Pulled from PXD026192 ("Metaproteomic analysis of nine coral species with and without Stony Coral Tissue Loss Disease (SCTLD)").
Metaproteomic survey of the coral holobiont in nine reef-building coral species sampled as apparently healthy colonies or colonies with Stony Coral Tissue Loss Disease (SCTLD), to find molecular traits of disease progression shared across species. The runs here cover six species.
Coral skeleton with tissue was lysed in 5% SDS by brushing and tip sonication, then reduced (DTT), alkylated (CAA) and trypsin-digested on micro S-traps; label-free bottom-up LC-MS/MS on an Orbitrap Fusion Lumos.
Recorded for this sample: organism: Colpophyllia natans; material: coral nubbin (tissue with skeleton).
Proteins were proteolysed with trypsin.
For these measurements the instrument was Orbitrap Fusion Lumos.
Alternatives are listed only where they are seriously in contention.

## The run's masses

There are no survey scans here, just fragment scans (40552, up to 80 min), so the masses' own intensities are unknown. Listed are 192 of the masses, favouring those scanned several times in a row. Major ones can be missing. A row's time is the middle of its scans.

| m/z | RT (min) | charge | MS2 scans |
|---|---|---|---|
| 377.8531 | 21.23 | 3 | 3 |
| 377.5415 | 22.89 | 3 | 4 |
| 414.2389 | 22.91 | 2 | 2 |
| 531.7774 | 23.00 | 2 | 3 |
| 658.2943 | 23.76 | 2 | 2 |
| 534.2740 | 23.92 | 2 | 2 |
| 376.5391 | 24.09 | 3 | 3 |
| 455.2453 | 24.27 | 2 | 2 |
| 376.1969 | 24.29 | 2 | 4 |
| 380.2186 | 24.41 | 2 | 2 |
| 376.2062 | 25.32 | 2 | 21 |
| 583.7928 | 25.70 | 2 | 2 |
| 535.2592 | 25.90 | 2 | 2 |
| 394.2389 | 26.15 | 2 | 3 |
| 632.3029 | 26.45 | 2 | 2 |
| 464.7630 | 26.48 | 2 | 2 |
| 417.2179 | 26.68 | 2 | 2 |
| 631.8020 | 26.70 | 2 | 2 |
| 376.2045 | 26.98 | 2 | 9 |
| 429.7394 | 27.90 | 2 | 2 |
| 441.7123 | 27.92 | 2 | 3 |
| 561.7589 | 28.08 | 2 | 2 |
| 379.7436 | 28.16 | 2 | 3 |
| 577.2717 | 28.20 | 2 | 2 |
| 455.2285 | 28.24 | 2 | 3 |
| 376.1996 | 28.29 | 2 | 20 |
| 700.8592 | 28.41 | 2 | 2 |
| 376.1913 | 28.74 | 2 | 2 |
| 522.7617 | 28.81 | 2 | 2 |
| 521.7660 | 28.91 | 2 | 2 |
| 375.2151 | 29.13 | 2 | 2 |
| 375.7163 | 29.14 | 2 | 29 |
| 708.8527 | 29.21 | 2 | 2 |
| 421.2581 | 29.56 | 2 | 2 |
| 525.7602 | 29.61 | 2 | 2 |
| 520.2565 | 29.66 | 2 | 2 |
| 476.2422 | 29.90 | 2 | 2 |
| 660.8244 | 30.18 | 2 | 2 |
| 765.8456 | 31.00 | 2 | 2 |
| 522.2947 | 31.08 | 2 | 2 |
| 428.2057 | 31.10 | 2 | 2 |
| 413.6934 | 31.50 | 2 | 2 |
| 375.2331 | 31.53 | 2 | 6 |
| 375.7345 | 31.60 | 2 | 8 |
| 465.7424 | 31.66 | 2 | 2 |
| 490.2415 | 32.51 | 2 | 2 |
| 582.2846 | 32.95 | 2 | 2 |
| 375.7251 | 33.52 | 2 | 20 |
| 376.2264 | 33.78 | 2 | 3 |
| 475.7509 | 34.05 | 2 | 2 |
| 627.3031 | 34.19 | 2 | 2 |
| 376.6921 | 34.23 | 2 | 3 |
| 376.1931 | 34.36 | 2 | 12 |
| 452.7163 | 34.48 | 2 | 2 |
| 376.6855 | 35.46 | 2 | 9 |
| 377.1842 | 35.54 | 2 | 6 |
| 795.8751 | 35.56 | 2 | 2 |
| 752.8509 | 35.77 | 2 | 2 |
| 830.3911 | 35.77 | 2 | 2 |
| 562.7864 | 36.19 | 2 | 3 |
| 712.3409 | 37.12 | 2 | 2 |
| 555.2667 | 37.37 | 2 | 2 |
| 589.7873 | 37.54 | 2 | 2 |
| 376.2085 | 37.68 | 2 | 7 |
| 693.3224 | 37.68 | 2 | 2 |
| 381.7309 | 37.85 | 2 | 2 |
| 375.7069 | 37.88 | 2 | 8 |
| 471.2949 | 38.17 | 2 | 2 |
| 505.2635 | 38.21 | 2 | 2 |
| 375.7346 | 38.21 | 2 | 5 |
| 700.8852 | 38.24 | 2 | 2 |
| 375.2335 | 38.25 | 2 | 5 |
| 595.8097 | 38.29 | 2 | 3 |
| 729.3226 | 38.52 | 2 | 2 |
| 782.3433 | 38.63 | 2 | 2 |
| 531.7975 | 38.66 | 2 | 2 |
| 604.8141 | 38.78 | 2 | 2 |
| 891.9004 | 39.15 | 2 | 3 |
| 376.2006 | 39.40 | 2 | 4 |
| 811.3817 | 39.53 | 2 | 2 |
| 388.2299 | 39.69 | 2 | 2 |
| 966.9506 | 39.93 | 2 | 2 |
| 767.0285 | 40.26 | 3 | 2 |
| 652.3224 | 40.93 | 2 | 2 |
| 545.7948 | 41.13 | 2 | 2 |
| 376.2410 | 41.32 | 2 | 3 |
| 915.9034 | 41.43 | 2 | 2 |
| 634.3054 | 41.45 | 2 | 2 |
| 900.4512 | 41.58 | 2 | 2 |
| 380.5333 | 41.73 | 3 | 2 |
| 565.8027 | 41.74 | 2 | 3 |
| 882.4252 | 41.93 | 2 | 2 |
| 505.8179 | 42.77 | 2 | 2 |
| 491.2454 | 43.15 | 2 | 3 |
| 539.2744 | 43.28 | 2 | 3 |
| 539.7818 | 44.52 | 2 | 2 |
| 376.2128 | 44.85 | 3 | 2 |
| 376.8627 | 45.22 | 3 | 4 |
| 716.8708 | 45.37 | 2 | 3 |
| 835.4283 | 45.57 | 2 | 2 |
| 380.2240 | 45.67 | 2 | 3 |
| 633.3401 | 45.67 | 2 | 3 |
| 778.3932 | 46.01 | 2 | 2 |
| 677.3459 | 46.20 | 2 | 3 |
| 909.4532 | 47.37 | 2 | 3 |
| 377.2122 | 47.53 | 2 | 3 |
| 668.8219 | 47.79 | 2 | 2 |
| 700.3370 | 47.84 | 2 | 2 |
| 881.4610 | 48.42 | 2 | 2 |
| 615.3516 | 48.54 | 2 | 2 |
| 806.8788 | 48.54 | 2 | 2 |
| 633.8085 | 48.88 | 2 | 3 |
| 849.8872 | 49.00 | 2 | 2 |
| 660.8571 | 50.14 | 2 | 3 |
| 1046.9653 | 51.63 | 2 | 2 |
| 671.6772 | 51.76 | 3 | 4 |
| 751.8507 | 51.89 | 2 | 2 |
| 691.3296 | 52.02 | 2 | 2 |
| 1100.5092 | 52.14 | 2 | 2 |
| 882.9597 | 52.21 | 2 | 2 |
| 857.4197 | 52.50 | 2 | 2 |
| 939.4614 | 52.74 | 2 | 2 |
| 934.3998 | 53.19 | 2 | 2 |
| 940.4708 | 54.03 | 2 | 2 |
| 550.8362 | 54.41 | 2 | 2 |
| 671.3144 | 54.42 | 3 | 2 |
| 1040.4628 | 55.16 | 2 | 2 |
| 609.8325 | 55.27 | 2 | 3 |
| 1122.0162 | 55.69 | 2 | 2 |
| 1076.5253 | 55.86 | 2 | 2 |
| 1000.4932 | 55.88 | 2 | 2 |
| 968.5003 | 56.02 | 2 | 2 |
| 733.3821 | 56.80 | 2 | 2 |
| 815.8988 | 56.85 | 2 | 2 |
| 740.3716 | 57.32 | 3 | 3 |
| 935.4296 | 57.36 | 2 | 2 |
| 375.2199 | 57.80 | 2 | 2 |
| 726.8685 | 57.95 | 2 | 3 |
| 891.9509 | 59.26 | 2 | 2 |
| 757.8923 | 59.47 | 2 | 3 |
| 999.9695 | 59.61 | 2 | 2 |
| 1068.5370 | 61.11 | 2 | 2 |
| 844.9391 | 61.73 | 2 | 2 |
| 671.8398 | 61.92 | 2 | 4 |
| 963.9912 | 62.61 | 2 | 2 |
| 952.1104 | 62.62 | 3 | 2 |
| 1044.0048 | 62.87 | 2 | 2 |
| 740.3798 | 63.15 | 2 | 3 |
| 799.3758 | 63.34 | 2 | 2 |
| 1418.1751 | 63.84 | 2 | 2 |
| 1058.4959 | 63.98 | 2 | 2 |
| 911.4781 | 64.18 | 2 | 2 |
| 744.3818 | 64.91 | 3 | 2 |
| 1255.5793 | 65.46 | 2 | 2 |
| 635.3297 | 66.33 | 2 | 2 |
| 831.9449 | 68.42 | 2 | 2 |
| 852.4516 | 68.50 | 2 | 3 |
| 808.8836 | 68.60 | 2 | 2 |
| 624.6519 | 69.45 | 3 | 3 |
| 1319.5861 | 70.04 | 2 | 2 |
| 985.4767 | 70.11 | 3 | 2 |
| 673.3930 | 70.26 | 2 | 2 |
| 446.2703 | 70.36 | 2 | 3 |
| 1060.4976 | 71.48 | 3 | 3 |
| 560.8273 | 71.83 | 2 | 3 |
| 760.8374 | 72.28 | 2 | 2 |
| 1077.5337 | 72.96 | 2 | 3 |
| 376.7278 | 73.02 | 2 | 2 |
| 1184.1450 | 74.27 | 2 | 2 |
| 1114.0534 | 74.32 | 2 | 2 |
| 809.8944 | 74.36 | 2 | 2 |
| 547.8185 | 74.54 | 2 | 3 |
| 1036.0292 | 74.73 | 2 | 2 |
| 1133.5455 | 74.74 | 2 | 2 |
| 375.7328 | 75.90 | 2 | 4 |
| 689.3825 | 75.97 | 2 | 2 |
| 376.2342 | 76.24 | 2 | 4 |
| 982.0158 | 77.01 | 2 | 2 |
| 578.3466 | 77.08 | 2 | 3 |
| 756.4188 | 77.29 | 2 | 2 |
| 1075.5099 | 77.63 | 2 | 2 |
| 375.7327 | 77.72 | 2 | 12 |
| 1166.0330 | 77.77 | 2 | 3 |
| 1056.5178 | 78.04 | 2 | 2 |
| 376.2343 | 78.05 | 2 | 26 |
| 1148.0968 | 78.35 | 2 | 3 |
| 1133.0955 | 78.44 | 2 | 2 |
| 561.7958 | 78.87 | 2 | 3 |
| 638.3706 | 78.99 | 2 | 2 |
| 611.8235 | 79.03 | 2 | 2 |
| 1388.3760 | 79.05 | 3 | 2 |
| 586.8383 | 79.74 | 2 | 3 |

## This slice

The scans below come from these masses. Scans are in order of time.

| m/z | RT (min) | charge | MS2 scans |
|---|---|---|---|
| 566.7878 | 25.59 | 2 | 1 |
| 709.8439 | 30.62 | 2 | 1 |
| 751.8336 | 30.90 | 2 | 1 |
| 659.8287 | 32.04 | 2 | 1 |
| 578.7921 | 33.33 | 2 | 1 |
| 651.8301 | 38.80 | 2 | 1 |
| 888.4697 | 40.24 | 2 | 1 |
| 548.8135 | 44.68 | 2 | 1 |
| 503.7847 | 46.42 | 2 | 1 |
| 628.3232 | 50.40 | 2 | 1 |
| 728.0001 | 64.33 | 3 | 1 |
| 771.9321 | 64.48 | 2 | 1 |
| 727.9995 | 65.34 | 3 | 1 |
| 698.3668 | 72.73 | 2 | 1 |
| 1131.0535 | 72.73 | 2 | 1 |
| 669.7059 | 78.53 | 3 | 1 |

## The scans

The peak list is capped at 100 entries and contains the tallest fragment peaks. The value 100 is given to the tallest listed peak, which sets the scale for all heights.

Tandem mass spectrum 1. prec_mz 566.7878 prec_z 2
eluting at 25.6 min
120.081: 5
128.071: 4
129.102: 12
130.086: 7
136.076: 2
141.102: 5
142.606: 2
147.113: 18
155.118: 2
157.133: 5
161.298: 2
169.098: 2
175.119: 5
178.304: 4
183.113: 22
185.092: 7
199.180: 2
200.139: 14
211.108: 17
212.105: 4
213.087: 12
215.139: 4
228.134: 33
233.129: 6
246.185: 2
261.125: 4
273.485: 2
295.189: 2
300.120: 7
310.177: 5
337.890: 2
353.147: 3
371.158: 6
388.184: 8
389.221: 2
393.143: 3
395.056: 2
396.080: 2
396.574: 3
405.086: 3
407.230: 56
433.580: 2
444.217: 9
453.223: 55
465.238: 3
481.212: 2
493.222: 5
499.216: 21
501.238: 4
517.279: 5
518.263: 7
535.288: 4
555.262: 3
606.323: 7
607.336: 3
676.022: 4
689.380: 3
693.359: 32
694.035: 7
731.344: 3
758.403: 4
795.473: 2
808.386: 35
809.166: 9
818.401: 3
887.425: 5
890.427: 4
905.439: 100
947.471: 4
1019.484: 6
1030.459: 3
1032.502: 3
Fragment annotation: 147.113 is y1 +K | 310.177 is y2 +Y | 407.230 is y3 +P | 535.288 is y4 +Q | 606.323 is y5 +A | 693.359 is y6 +S | 808.386 is y7 +D | 905.439 is y8 +P | 453.223 is y8 2+ | 1019.484 is y9 +N | 228.134 is b2 +IN | 129.102 is y1-H2O | 130.086 is y1-NH3 | 389.221 is y3-H2O | 517.279 is y4-H2O | 518.263 is y4-NH3 | 887.425 is y8-H2O | 444.217 is y8-H2O 2+ | 501.238 is y9-H2O 2+ | 211.108 is b2-NH3 | 200.139 is a2 | 185.092 is internal-PD-CO | 212.105 is internal-NP | 213.087 is internal-PD | 233.129 is internal-PY-CO | 261.125 is internal-PY | 300.120 is internal-PDS | 371.158 is internal-PDSA | 499.216 is internal-PDSAQ | 136.076 is immonium Y
Call: INPDSAQPYK
How sure: 99%

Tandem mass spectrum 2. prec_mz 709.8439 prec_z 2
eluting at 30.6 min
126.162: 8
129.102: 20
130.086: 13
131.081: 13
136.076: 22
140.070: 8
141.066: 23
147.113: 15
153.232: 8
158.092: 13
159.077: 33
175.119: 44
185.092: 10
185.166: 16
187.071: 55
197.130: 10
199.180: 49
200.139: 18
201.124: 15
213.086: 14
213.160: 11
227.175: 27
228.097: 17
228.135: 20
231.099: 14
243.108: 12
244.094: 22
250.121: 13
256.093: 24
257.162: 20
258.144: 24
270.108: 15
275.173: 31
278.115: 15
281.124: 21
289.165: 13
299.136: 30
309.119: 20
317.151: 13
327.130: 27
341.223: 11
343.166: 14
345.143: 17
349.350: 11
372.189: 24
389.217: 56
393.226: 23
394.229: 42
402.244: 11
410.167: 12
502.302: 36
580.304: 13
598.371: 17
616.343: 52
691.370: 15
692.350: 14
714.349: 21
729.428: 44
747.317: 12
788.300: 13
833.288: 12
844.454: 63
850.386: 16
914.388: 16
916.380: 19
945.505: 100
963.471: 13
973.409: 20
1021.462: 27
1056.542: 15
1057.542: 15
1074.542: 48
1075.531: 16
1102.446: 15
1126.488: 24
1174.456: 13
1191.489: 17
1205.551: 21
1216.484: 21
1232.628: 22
Fragment annotation: 147.113 is y1 +K | 275.173 is y2 +Q | 389.217 is y3 +N | 502.302 is y4 +L | 616.343 is y5 +N | 729.428 is y6 +L | 844.454 is y7 +D | 945.505 is y8 +T | 1074.542 is y9 +E | 1232.628 is y11 +GT | 187.071 is b2 +AD | 244.094 is b3 +G | 345.143 is b4 +T | 129.102 is y1-H2O | 130.086 is y1-NH3 | 257.162 is y2-H2O | 258.144 is y2-NH3 | 372.189 is y3-NH3 | 1056.542 is y9-H2O | 327.130 is b4-H2O | 159.077 is a2 | 200.139 is internal-LN-CO | 213.086 is internal-TE-H2O | 228.135 is internal-LN | 231.099 is internal-TE | 243.108 is internal-NQ | 343.166 is internal-DLN | 1057.542 is y9-H2O isotope
Call: ADGTETDLNLNQK
How sure: 99%

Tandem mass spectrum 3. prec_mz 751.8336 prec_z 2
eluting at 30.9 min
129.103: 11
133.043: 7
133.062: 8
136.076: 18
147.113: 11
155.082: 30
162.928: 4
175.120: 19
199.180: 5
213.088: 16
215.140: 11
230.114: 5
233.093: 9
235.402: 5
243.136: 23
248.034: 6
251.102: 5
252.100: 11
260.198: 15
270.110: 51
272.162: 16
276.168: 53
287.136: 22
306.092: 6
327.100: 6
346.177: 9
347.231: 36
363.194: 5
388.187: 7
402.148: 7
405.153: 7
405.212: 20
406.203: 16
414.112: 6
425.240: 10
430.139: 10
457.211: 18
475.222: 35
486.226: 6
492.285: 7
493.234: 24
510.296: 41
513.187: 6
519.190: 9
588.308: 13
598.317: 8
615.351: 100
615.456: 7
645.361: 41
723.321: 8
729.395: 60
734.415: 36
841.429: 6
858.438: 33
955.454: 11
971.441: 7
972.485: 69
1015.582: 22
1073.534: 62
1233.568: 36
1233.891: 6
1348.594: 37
Fragment annotation: 175.120 is y1 +R | 276.168 is y2 +T | 405.212 is y3 +E | 615.351 is y5 +PL | 729.395 is y6 +N | 858.438 is y7 +Q[Deamidated] | 972.485 is y8 +N | 1073.534 is y9 +T | 1233.568 is y10 +C[Carbamidomethyl] | 1348.594 is y11 +D | 723.321 is y12 2+ +P | 155.082 is b2 +GP | 270.110 is b3 +D | 430.139 is b4 +C[Carbamidomethyl] | 388.187 is y3-NH3 | 598.317 is y5-NH3 | 955.454 is y8-NH3 | 252.100 is b3-H2O | 513.187 is b5-H2O | 402.148 is a4 | 213.088 is internal-PD | 215.140 is internal-LE-CO | 243.136 is internal-LE | 133.043 is immonium C(cam)
Call: GPDC[Carbamidomethyl]TNQ[Deamidated]NPLETR
How sure: 90%
Other candidates: GPDC[Carbamidomethyl]TNQN[Deamidated]PLETR (5%)

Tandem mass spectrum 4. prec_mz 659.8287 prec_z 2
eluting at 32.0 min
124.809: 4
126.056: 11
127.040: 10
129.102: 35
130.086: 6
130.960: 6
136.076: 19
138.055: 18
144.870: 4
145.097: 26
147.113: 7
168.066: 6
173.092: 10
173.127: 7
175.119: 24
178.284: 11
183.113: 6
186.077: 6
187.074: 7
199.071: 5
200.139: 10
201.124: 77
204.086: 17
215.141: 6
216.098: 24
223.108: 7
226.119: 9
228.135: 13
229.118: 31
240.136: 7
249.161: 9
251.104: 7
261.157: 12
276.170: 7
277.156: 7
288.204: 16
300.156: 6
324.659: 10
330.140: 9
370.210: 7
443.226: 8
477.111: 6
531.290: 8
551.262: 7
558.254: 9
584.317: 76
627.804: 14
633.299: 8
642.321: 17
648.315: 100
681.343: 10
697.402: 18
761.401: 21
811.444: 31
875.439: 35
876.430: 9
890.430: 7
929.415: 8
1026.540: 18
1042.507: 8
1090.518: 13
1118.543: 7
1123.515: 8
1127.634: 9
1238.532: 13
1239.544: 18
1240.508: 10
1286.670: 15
Fragment annotation: 175.119 is y1 +R | 276.170 is y2 +T | 551.262 is y4 +M[Oxidation]Q | 648.315 is y5 +P | 324.659 is y5 2+ | 761.401 is y6 +L | 875.439 is y7 +N | 1090.518 is y9 +SQ | 229.118 is b2 +DI | 558.254 is b5 +SQN | 584.317 is y5-CH4SO | 697.402 is y6-CH4SO | 811.444 is y7-CH4SO | 1026.540 is y9-CH4SO | 201.124 is a2 | 330.140 is internal-SQN | 443.226 is internal-ISQN
Call: DISQNLPM[Oxidation]QTR
How sure: 99%

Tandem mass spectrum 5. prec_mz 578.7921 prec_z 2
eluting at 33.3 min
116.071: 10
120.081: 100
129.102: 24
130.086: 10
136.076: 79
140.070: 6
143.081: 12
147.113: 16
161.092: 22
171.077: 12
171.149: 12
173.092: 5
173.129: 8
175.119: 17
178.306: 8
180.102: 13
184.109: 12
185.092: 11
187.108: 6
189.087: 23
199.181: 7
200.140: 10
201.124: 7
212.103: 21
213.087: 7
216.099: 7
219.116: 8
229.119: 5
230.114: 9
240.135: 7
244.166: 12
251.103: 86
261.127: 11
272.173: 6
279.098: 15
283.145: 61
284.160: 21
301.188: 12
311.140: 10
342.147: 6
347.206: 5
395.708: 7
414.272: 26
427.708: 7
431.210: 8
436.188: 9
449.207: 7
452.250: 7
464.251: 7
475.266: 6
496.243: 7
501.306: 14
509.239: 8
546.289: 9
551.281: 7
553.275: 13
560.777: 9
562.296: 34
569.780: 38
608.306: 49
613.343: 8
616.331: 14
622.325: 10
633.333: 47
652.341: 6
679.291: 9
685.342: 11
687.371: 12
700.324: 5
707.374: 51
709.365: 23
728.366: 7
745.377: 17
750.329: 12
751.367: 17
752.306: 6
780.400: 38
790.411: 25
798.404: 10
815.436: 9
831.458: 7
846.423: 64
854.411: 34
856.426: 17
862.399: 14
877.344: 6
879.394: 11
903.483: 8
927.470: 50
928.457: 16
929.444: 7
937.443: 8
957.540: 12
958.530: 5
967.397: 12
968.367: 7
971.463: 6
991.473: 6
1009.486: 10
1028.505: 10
Fragment annotation: 175.119 is y1 +R | 347.206 is y3 +AT | 475.266 is y4 +Q | 562.296 is y5 +S | 633.333 is y6 +A | 780.400 is y7 +F | 927.470 is y8 +F | 230.114 is b2 +QT | 212.103 is b2-H2O | 213.087 is b2-NH3 | 120.081 is immonium F
Call: QTFFASQATR
How sure: 99%

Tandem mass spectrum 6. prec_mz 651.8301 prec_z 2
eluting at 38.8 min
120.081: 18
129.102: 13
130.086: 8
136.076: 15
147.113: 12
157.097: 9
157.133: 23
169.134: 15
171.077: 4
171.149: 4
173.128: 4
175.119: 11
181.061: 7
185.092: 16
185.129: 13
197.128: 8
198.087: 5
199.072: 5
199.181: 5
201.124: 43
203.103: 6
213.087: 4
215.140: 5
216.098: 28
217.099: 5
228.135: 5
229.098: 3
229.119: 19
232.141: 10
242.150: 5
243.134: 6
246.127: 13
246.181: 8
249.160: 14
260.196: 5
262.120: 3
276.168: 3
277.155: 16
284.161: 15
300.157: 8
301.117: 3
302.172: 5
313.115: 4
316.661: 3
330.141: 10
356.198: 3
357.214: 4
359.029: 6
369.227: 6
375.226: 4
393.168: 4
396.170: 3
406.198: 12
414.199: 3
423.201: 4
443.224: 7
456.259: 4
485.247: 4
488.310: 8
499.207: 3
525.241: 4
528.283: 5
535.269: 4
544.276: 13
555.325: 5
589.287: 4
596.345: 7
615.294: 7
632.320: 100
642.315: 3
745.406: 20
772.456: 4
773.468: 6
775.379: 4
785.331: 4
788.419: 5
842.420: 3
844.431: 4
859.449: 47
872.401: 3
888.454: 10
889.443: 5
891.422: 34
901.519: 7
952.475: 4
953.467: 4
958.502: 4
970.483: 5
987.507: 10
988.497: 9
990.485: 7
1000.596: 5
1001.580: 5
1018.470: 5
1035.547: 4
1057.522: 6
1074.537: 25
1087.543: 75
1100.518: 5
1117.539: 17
Relative to scan 4, the neutral mass is about 16.00 Da lighter. The peaks in common include scan 4's b2, y1 and y2. Moved by the same mass, divided by the ion's charge: that scan's y4 to 535.269, y5 to 632.320, y5 2+ to 316.661, y6 to 745.406, y7 to 859.449.
Fragment annotation: 175.119 is y1 +R | 276.168 is y2 +T | 535.269 is y4 +MQ | 632.320 is y5 +P | 316.661 is y5 2+ | 745.406 is y6 +L | 859.449 is y7 +N | 987.507 is y8 +Q | 1074.537 is y9 +S | 229.119 is b2 +DI | 615.294 is y5-NH3 | 842.420 is y7-NH3 | 970.483 is y8-NH3 | 485.247 is y8-H2O 2+ | 1057.522 is y9-NH3 | 201.124 is a2 | 330.141 is internal-SQN | 443.224 is internal-ISQN
Call: DISQNLPMQTR
How sure: 99%

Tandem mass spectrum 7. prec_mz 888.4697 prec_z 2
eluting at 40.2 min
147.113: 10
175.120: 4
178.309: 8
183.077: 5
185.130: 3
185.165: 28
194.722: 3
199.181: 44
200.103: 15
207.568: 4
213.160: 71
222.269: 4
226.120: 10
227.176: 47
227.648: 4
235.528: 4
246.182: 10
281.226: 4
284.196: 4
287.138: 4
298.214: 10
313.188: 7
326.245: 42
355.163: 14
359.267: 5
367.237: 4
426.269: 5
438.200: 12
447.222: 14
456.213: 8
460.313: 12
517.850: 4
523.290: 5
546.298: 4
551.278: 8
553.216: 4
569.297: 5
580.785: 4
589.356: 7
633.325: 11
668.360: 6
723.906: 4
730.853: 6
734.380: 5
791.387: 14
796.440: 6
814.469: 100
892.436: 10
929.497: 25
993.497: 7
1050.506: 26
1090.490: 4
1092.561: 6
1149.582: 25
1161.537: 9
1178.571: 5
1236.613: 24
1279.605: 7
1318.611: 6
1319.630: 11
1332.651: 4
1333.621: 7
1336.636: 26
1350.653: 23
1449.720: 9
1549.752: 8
Fragment annotation: 147.113 is y1 +K | 246.182 is y2 +V | 359.267 is y3 +I | 460.313 is y4 +T | 589.356 is y5 +E | 814.469 is y7 +PQ | 929.497 is y8 +D | 1092.561 is y9 +Y | 1149.582 is y10 +G | 1236.613 is y11 +S | 1350.653 is y12 +N | 1549.752 is y14 +AQ | 227.176 is b2 +IL | 298.214 is b3 +A | 426.269 is b4 +Q | 1332.651 is y12-H2O | 1333.621 is y12-NH3 | 730.853 is y13-H2O 2+ | 523.290 is b5-NH3 | 199.181 is a2 | 185.130 is internal-LA | 200.103 is internal-AQ | 226.120 is internal-PQ | 313.188 is internal-LAQ | 355.163 is internal-PQE | 456.213 is internal-PQET | 569.297 is internal-PQETI | 668.360 is internal-PQETIV
Call: ILAQNSGYDPQETIVK
How sure: 99%
Likely interfering peptide: IVLIGTQGTTGTSVNDAK [z=2] - 213.160 is b2 | 326.245 is b3 | 447.222 is y4 | 633.325 is y6 | 791.387 is y8 | 892.436 is y9 | 1050.506 is y11 | 1178.571 is y12 | 1336.636 is y14 | 1449.720 is y15

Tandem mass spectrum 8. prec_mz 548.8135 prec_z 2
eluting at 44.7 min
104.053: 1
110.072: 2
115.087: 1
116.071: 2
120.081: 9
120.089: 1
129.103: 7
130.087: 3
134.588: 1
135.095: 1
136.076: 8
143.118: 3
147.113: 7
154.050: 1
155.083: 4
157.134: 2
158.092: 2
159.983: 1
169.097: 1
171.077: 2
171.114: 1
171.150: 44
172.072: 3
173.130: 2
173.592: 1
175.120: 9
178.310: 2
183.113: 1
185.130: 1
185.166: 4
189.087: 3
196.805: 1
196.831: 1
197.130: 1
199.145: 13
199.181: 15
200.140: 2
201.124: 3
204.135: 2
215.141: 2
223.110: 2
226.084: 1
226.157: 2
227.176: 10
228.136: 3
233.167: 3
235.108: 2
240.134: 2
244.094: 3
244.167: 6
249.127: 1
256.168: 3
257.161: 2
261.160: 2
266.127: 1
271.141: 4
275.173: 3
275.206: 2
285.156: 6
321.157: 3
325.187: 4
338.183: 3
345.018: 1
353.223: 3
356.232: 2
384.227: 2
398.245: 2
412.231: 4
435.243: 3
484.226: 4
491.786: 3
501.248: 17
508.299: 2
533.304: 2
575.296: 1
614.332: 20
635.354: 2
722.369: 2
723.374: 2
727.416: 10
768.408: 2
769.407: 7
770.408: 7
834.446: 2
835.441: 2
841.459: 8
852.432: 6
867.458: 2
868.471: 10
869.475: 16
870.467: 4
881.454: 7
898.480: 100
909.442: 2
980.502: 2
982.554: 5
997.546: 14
Fragment annotation: 175.120 is y1 +R | 338.183 is y2 +Y | 501.248 is y3 +Y | 614.332 is y4 +L | 727.416 is y5 +L | 841.459 is y6 +N | 898.480 is y7 +G | 997.546 is y8 +V | 199.145 is b2 +VV | 256.168 is b3 +G | 158.092 is y1-NH3 | 321.157 is y2-NH3 | 881.454 is y7-NH3 | 171.150 is a2 | 172.072 is internal-GN | 199.181 is internal-LL-CO | 200.140 is internal-NL-CO | 227.176 is internal-LL | 228.136 is internal-NL | 271.141 is internal-VGN | 285.156 is internal-GNL | 384.227 is internal-VGNL | 136.076 is immonium Y
Call: VVGNLLYYR
How sure: 99%

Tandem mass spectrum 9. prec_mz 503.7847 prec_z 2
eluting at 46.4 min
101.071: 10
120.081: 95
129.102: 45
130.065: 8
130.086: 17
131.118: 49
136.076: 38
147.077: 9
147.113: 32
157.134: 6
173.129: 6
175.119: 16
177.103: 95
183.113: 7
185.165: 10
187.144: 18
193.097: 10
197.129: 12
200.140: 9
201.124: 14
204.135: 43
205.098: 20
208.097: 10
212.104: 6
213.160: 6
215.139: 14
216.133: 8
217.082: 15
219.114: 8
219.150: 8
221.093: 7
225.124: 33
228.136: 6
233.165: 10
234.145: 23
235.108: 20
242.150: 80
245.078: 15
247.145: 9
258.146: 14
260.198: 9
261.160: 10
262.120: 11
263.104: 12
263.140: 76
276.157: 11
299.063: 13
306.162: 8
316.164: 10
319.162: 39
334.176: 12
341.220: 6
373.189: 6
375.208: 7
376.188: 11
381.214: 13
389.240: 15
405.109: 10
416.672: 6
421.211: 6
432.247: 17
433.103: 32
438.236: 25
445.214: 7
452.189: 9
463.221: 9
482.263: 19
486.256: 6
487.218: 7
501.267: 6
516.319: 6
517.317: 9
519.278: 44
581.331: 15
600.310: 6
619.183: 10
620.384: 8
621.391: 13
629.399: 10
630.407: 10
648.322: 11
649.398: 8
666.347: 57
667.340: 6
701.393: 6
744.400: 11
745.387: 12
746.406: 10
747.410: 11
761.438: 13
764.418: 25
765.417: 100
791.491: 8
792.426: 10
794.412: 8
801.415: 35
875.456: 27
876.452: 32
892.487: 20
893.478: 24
Fragment annotation: 147.113 is y1 +K | 204.135 is y2 +G | 319.162 is y3 +D | 432.247 is y4 +L | 519.278 is y5 +S | 666.347 is y6 +F | 765.417 is y7 +V | 893.478 is y8 +Q | 242.150 is b2 +LQ | 341.220 is b3 +V | 129.102 is y1-H2O | 130.086 is y1-NH3 | 501.267 is y5-H2O | 747.410 is y7-H2O | 875.456 is y8-H2O | 876.452 is y8-NH3 | 438.236 is y8-H2O 2+ | 225.124 is b2-NH3 | 316.164 is internal-VFS-H2O | 334.176 is internal-VFS | 463.221 is internal-FSLD | 101.071 is immonium Q | 120.081 is immonium F
Call: LQVFSLDGK
How sure: 99%

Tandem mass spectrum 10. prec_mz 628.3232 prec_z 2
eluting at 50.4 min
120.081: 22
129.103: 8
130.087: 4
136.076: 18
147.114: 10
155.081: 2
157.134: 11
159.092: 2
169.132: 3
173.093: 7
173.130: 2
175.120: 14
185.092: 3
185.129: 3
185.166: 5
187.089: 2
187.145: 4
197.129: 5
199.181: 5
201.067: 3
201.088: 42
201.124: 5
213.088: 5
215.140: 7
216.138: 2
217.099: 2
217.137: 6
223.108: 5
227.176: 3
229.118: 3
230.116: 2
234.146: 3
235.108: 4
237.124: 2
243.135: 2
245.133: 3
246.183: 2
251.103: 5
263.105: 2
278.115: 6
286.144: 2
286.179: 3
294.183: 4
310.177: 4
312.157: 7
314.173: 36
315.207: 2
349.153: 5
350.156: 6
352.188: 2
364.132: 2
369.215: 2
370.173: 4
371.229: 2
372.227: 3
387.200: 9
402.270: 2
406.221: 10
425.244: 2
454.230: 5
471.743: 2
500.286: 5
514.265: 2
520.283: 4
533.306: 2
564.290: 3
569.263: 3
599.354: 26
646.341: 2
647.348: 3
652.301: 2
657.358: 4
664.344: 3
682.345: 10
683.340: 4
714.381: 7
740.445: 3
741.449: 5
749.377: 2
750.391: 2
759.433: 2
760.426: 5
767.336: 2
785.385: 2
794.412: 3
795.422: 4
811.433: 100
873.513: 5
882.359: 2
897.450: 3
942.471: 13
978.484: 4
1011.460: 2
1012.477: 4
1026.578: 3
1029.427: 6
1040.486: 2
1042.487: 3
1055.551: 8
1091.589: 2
Fragment annotation: 175.120 is y1 +R | 387.200 is y3 +PD | 500.286 is y4 +L | 599.354 is y5 +V | 714.381 is y6 +D | 811.433 is y7 +P | 406.221 is y7 2+ | 942.471 is y8 +M | 471.743 is y8 2+ | 1055.551 is y9 +L | 201.088 is b2 +AE | 314.173 is b3 +L | 370.173 is y3-NH3 | 794.412 is y7-NH3 | 173.093 is a2 | 286.179 is a3 | 185.092 is internal-PD-CO | 213.088 is internal-PD | 215.140 is internal-EL-CO | 217.137 is internal-LM-CO | 243.135 is internal-EL | 245.133 is internal-LM | 312.157 is internal-PDV | 425.244 is internal-PDVL
Call: AELMPDVLPDR
How sure: 99%

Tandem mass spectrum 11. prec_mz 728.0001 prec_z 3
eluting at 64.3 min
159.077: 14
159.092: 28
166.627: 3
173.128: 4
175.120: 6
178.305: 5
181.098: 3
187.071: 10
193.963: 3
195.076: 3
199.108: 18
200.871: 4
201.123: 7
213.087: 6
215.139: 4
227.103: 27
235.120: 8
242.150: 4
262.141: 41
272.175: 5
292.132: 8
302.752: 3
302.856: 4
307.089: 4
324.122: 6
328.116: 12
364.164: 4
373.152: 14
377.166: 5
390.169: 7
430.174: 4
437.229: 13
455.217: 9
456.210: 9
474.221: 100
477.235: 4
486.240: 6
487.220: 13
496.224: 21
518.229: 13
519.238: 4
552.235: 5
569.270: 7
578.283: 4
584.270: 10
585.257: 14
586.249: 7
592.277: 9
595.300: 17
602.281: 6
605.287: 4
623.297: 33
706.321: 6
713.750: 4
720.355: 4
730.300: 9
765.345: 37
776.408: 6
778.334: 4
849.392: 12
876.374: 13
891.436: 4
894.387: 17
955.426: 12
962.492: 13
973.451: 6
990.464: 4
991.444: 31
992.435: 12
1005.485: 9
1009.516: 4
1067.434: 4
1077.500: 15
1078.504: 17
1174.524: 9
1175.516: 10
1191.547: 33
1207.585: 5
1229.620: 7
Fragment annotation: 262.141 is y2 +DK | 377.166 is y3 +D | 474.221 is y4 +P | 602.281 is y5 +Q | 765.345 is y6 +Y | 894.387 is y7 +E | 991.444 is y8 +P | 496.224 is y8 2+ | 187.071 is b2 +GE | 373.152 is b3 +W | 486.240 is b4 +I | 623.297 is b5 +H | 720.355 is b6 +P | 849.392 is b7 +E | 1077.500 is b9 +ID | 1191.547 is b10 +N | 456.210 is y4-H2O | 584.270 is y5-H2O | 585.257 is y5-NH3 | 876.374 is y7-H2O | 487.220 is y8-H2O 2+ | 605.287 is b5-H2O | 1174.524 is b10-NH3 | 159.077 is a2 | 595.300 is a5 | 199.108 is internal-PE-CO | 213.087 is internal-PD | 227.103 is internal-PE | 235.120 is internal-HP | 292.132 is internal-YQ | 328.116 is internal-PDD | 364.164 is internal-HPE | 390.169 is internal-PEY | 437.229 is internal-WIH | 455.217 is internal-PEID | 518.229 is internal-PEYQ | 159.092 is immonium W | 1078.504 is b9 isotope
Call: GEWIHPEIDNPEYQPDDK
How sure: 99%

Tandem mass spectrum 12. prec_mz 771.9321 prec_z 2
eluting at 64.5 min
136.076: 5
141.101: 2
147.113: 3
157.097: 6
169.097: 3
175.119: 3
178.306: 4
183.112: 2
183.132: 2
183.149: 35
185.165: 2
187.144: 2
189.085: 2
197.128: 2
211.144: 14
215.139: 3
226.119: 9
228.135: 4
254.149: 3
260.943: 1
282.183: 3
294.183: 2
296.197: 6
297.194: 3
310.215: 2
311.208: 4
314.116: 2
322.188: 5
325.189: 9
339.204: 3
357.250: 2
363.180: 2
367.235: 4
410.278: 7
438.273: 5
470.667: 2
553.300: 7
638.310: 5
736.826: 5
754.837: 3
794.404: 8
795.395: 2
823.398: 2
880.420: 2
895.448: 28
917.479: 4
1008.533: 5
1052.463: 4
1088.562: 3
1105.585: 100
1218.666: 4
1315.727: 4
Fragment annotation: 175.119 is y1 +R | 363.180 is y3 +GM | 638.310 is y5 +QF | 794.404 is y7 +GV | 895.448 is y8 +T | 1008.533 is y9 +I | 1105.585 is y10 +P | 553.300 is y10 2+ | 1218.666 is y11 +I | 1315.727 is y12 +P | 157.097 is b2 +VG | 228.135 is b3 +A | 325.189 is b4 +P | 438.273 is b5 +I | 1088.562 is y10-NH3 | 297.194 is a4 | 410.278 is a5 | 141.101 is internal-AP-CO | 169.097 is internal-AP | 183.149 is internal-PI-CO | 187.144 is internal-IT-CO | 197.128 is internal-IT-H2O | 211.144 is internal-PI | 215.139 is internal-IT | 226.119 is internal-GAP | 282.183 is internal-API | 339.204 is internal-GAPI
Call: VGAPIPITGVQFGMR
How sure: 99%

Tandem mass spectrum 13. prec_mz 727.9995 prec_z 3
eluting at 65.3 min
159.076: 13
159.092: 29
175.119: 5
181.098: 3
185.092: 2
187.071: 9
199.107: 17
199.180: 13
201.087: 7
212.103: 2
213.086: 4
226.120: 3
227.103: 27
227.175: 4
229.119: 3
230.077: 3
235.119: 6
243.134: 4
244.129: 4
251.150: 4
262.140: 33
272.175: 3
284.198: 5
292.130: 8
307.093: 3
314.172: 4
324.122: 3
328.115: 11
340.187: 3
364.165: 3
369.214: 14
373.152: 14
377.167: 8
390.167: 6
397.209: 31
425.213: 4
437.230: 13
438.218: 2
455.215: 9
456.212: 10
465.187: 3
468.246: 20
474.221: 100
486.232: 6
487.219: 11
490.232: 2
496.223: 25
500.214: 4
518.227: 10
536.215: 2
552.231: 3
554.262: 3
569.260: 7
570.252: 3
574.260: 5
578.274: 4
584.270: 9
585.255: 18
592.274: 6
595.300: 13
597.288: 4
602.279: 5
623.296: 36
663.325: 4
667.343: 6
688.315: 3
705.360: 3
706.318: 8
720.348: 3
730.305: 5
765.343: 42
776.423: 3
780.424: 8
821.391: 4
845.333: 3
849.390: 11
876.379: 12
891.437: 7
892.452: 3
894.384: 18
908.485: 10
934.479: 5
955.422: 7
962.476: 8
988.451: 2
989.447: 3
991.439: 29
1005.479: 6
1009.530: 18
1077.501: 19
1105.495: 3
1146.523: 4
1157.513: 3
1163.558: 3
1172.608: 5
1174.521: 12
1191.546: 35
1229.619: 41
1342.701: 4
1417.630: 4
The same precursor as scan 11. Shared peaks include that scan's y2, y3, y4, y5, y6, y7, y8 and y8 2+.
Fragment annotation: 262.140 is y2 +DK | 377.167 is y3 +D | 474.221 is y4 +P | 602.279 is y5 +Q | 765.343 is y6 +Y | 894.384 is y7 +E | 991.439 is y8 +P | 496.223 is y8 2+ | 187.071 is b2 +GE | 373.152 is b3 +W | 486.232 is b4 +I | 623.296 is b5 +H | 720.348 is b6 +P | 849.390 is b7 +E | 962.476 is b8 +I | 1077.501 is b9 +D | 1191.546 is b10 +N | 1417.630 is b12 +PE | 244.129 is y2-H2O | 456.212 is y4-H2O | 584.270 is y5-H2O | 585.255 is y5-NH3 | 876.379 is y7-H2O | 487.219 is y8-H2O 2+ | 989.447 is y16-H2O 2+ | 1174.521 is b10-NH3 | 159.076 is a2 | 595.300 is a5 | 821.391 is a7 | 934.479 is a8 | 185.092 is internal-PD-CO | 199.107 is internal-PE-CO | 212.103 is internal-NP | 213.086 is internal-PD | 226.120 is internal-QP | 227.103 is internal-PE | 229.119 is internal-ID | 230.077 is internal-DN | 235.119 is internal-HP | 243.134 is internal-EI | 251.150 is internal-IH | 292.130 is internal-YQ | 328.115 is internal-PDD | 340.187 is internal-PEI | 364.165 is internal-HPE | 390.167 is internal-PEY | 437.230 is internal-WIH | 455.215 is internal-PEID | 518.227 is internal-PEYQ | 569.260 is internal-PEIDN | 730.305 is internal-PEYQPD | 159.092 is immonium W
Call: GEWIHPEIDNPEYQPDDK
How sure: 99%

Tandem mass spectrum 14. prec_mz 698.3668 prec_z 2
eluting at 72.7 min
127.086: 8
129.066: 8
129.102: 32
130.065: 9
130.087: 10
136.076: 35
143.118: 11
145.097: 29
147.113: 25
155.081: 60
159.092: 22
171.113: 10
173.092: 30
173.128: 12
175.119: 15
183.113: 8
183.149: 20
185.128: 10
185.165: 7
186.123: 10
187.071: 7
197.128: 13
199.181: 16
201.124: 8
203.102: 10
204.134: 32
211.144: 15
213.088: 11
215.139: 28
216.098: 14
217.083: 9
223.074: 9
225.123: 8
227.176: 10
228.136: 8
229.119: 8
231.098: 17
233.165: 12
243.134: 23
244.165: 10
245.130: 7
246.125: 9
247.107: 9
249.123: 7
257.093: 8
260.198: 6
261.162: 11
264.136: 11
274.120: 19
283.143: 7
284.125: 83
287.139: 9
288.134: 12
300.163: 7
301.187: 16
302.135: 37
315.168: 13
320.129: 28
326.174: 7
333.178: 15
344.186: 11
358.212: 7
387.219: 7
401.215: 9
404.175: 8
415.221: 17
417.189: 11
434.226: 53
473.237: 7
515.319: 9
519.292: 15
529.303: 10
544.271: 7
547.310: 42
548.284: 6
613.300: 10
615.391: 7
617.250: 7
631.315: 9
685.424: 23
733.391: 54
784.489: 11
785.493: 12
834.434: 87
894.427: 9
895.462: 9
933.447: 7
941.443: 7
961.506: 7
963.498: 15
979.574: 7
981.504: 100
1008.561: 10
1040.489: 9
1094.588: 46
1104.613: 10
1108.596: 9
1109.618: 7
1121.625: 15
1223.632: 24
Fragment annotation: 147.113 is y1 +K | 204.134 is y2 +G | 333.178 is y3 +E | 434.226 is y4 +T | 547.310 is y5 +L | 733.391 is y6 +W | 834.434 is y7 +T | 981.504 is y8 +F | 1094.588 is y9 +L | 1223.632 is y10 +E | 173.092 is b2 +AT | 302.135 is b3 +E | 415.221 is b4 +L | 129.102 is y1-H2O | 130.087 is y1-NH3 | 186.123 is y2-H2O | 315.168 is y3-H2O | 529.303 is y5-H2O | 963.498 is y8-H2O | 155.081 is b2-H2O | 284.125 is b3-H2O | 145.097 is a2 | 187.071 is internal-EG | 197.128 is internal-LT-H2O | 203.102 is internal-TE-CO | 213.088 is internal-TE-H2O | 215.139 is internal-LT | 225.123 is internal-EL-H2O | 231.098 is internal-TE | 233.165 is internal-LF-CO | 243.134 is internal-EL | 249.123 is internal-FT | 261.162 is internal-LF | 288.134 is internal-TW | 548.284 is internal-LFTW | 159.092 is immonium W
Call: ATELFTWLTEGK
How sure: 99%

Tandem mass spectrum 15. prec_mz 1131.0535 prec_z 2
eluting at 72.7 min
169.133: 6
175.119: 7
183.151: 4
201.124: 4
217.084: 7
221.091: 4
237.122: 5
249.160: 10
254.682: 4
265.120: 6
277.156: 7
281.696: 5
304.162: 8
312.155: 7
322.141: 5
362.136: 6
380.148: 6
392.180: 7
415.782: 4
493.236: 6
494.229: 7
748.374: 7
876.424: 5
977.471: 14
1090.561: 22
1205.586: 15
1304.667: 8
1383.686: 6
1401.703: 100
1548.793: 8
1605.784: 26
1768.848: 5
Fragment annotation: 175.119 is y1 +R | 304.162 is y2 +E | 748.374 is y6 | 876.424 is y7 +Q | 977.471 is y8 +T | 1090.561 is y9 +L | 1205.586 is y10 +D | 1304.667 is y11 +V | 1401.703 is y12 +P | 1548.793 is y13 +F | 1605.784 is y14 +G | 1768.848 is y15 +Y | 277.156 is b2 +LY | 392.180 is b3 +D | 493.236 is b4 +T | 1383.686 is y12-H2O | 249.160 is a2 | 217.084 is internal-DT | 221.091 is internal-YG | 237.122 is internal-TY-CO | 265.120 is internal-TY | 312.155 is internal-PVD | 322.141 is internal-TYG | 362.136 is internal-YDT-H2O | 380.148 is internal-YDT
Call: LYDTYGFPVDLTQLMAEER
How sure: 99%

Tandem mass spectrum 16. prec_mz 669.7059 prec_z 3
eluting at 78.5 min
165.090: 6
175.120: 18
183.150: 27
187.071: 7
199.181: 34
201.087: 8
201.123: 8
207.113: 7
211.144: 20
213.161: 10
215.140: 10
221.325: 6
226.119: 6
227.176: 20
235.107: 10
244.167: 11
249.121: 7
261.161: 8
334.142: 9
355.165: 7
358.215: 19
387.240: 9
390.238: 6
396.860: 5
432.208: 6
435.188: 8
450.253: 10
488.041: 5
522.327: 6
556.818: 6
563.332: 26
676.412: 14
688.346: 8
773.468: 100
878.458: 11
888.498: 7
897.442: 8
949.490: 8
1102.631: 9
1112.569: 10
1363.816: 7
Fragment annotation: 175.120 is y1 +R | 450.253 is y3 +FQ | 563.332 is y4 +L | 676.412 is y5 +L | 773.468 is y6 +P | 387.240 is y6 2+ | 1102.631 is y9 +SEI | 187.071 is b2 +AD | 334.142 is b3 +F | 435.188 is b4 +T | 358.215 is internal-PIF
Call: ADFTPIFLSEIPLLFQR
How sure: 99%

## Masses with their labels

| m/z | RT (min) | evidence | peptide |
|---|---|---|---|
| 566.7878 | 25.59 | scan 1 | INPDSAQPYK |
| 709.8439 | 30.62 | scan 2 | ADGTETDLNLNQK |
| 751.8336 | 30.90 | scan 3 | GPDC[Carbamidomethyl]TNQ[Deamidated]NPLETR (site uncertain) |
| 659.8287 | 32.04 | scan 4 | DISQNLPM[Oxidation]QTR |
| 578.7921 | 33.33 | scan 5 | QTFFASQATR |
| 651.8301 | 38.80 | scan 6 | DISQNLPMQTR |
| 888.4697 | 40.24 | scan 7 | ILAQNSGYDPQETIVK |
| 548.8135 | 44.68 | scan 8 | VVGNLLYYR |
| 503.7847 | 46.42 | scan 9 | LQVFSLDGK |
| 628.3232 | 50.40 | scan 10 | AELMPDVLPDR |
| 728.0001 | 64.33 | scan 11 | GEWIHPEIDNPEYQPDDK |
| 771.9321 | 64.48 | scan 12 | VGAPIPITGVQFGMR |
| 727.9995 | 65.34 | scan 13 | GEWIHPEIDNPEYQPDDK |
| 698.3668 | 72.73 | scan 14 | ATELFTWLTEGK |
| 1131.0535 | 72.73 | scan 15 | LYDTYGFPVDLTQLMAEER |
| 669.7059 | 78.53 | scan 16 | ADFTPIFLSEIPLLFQR |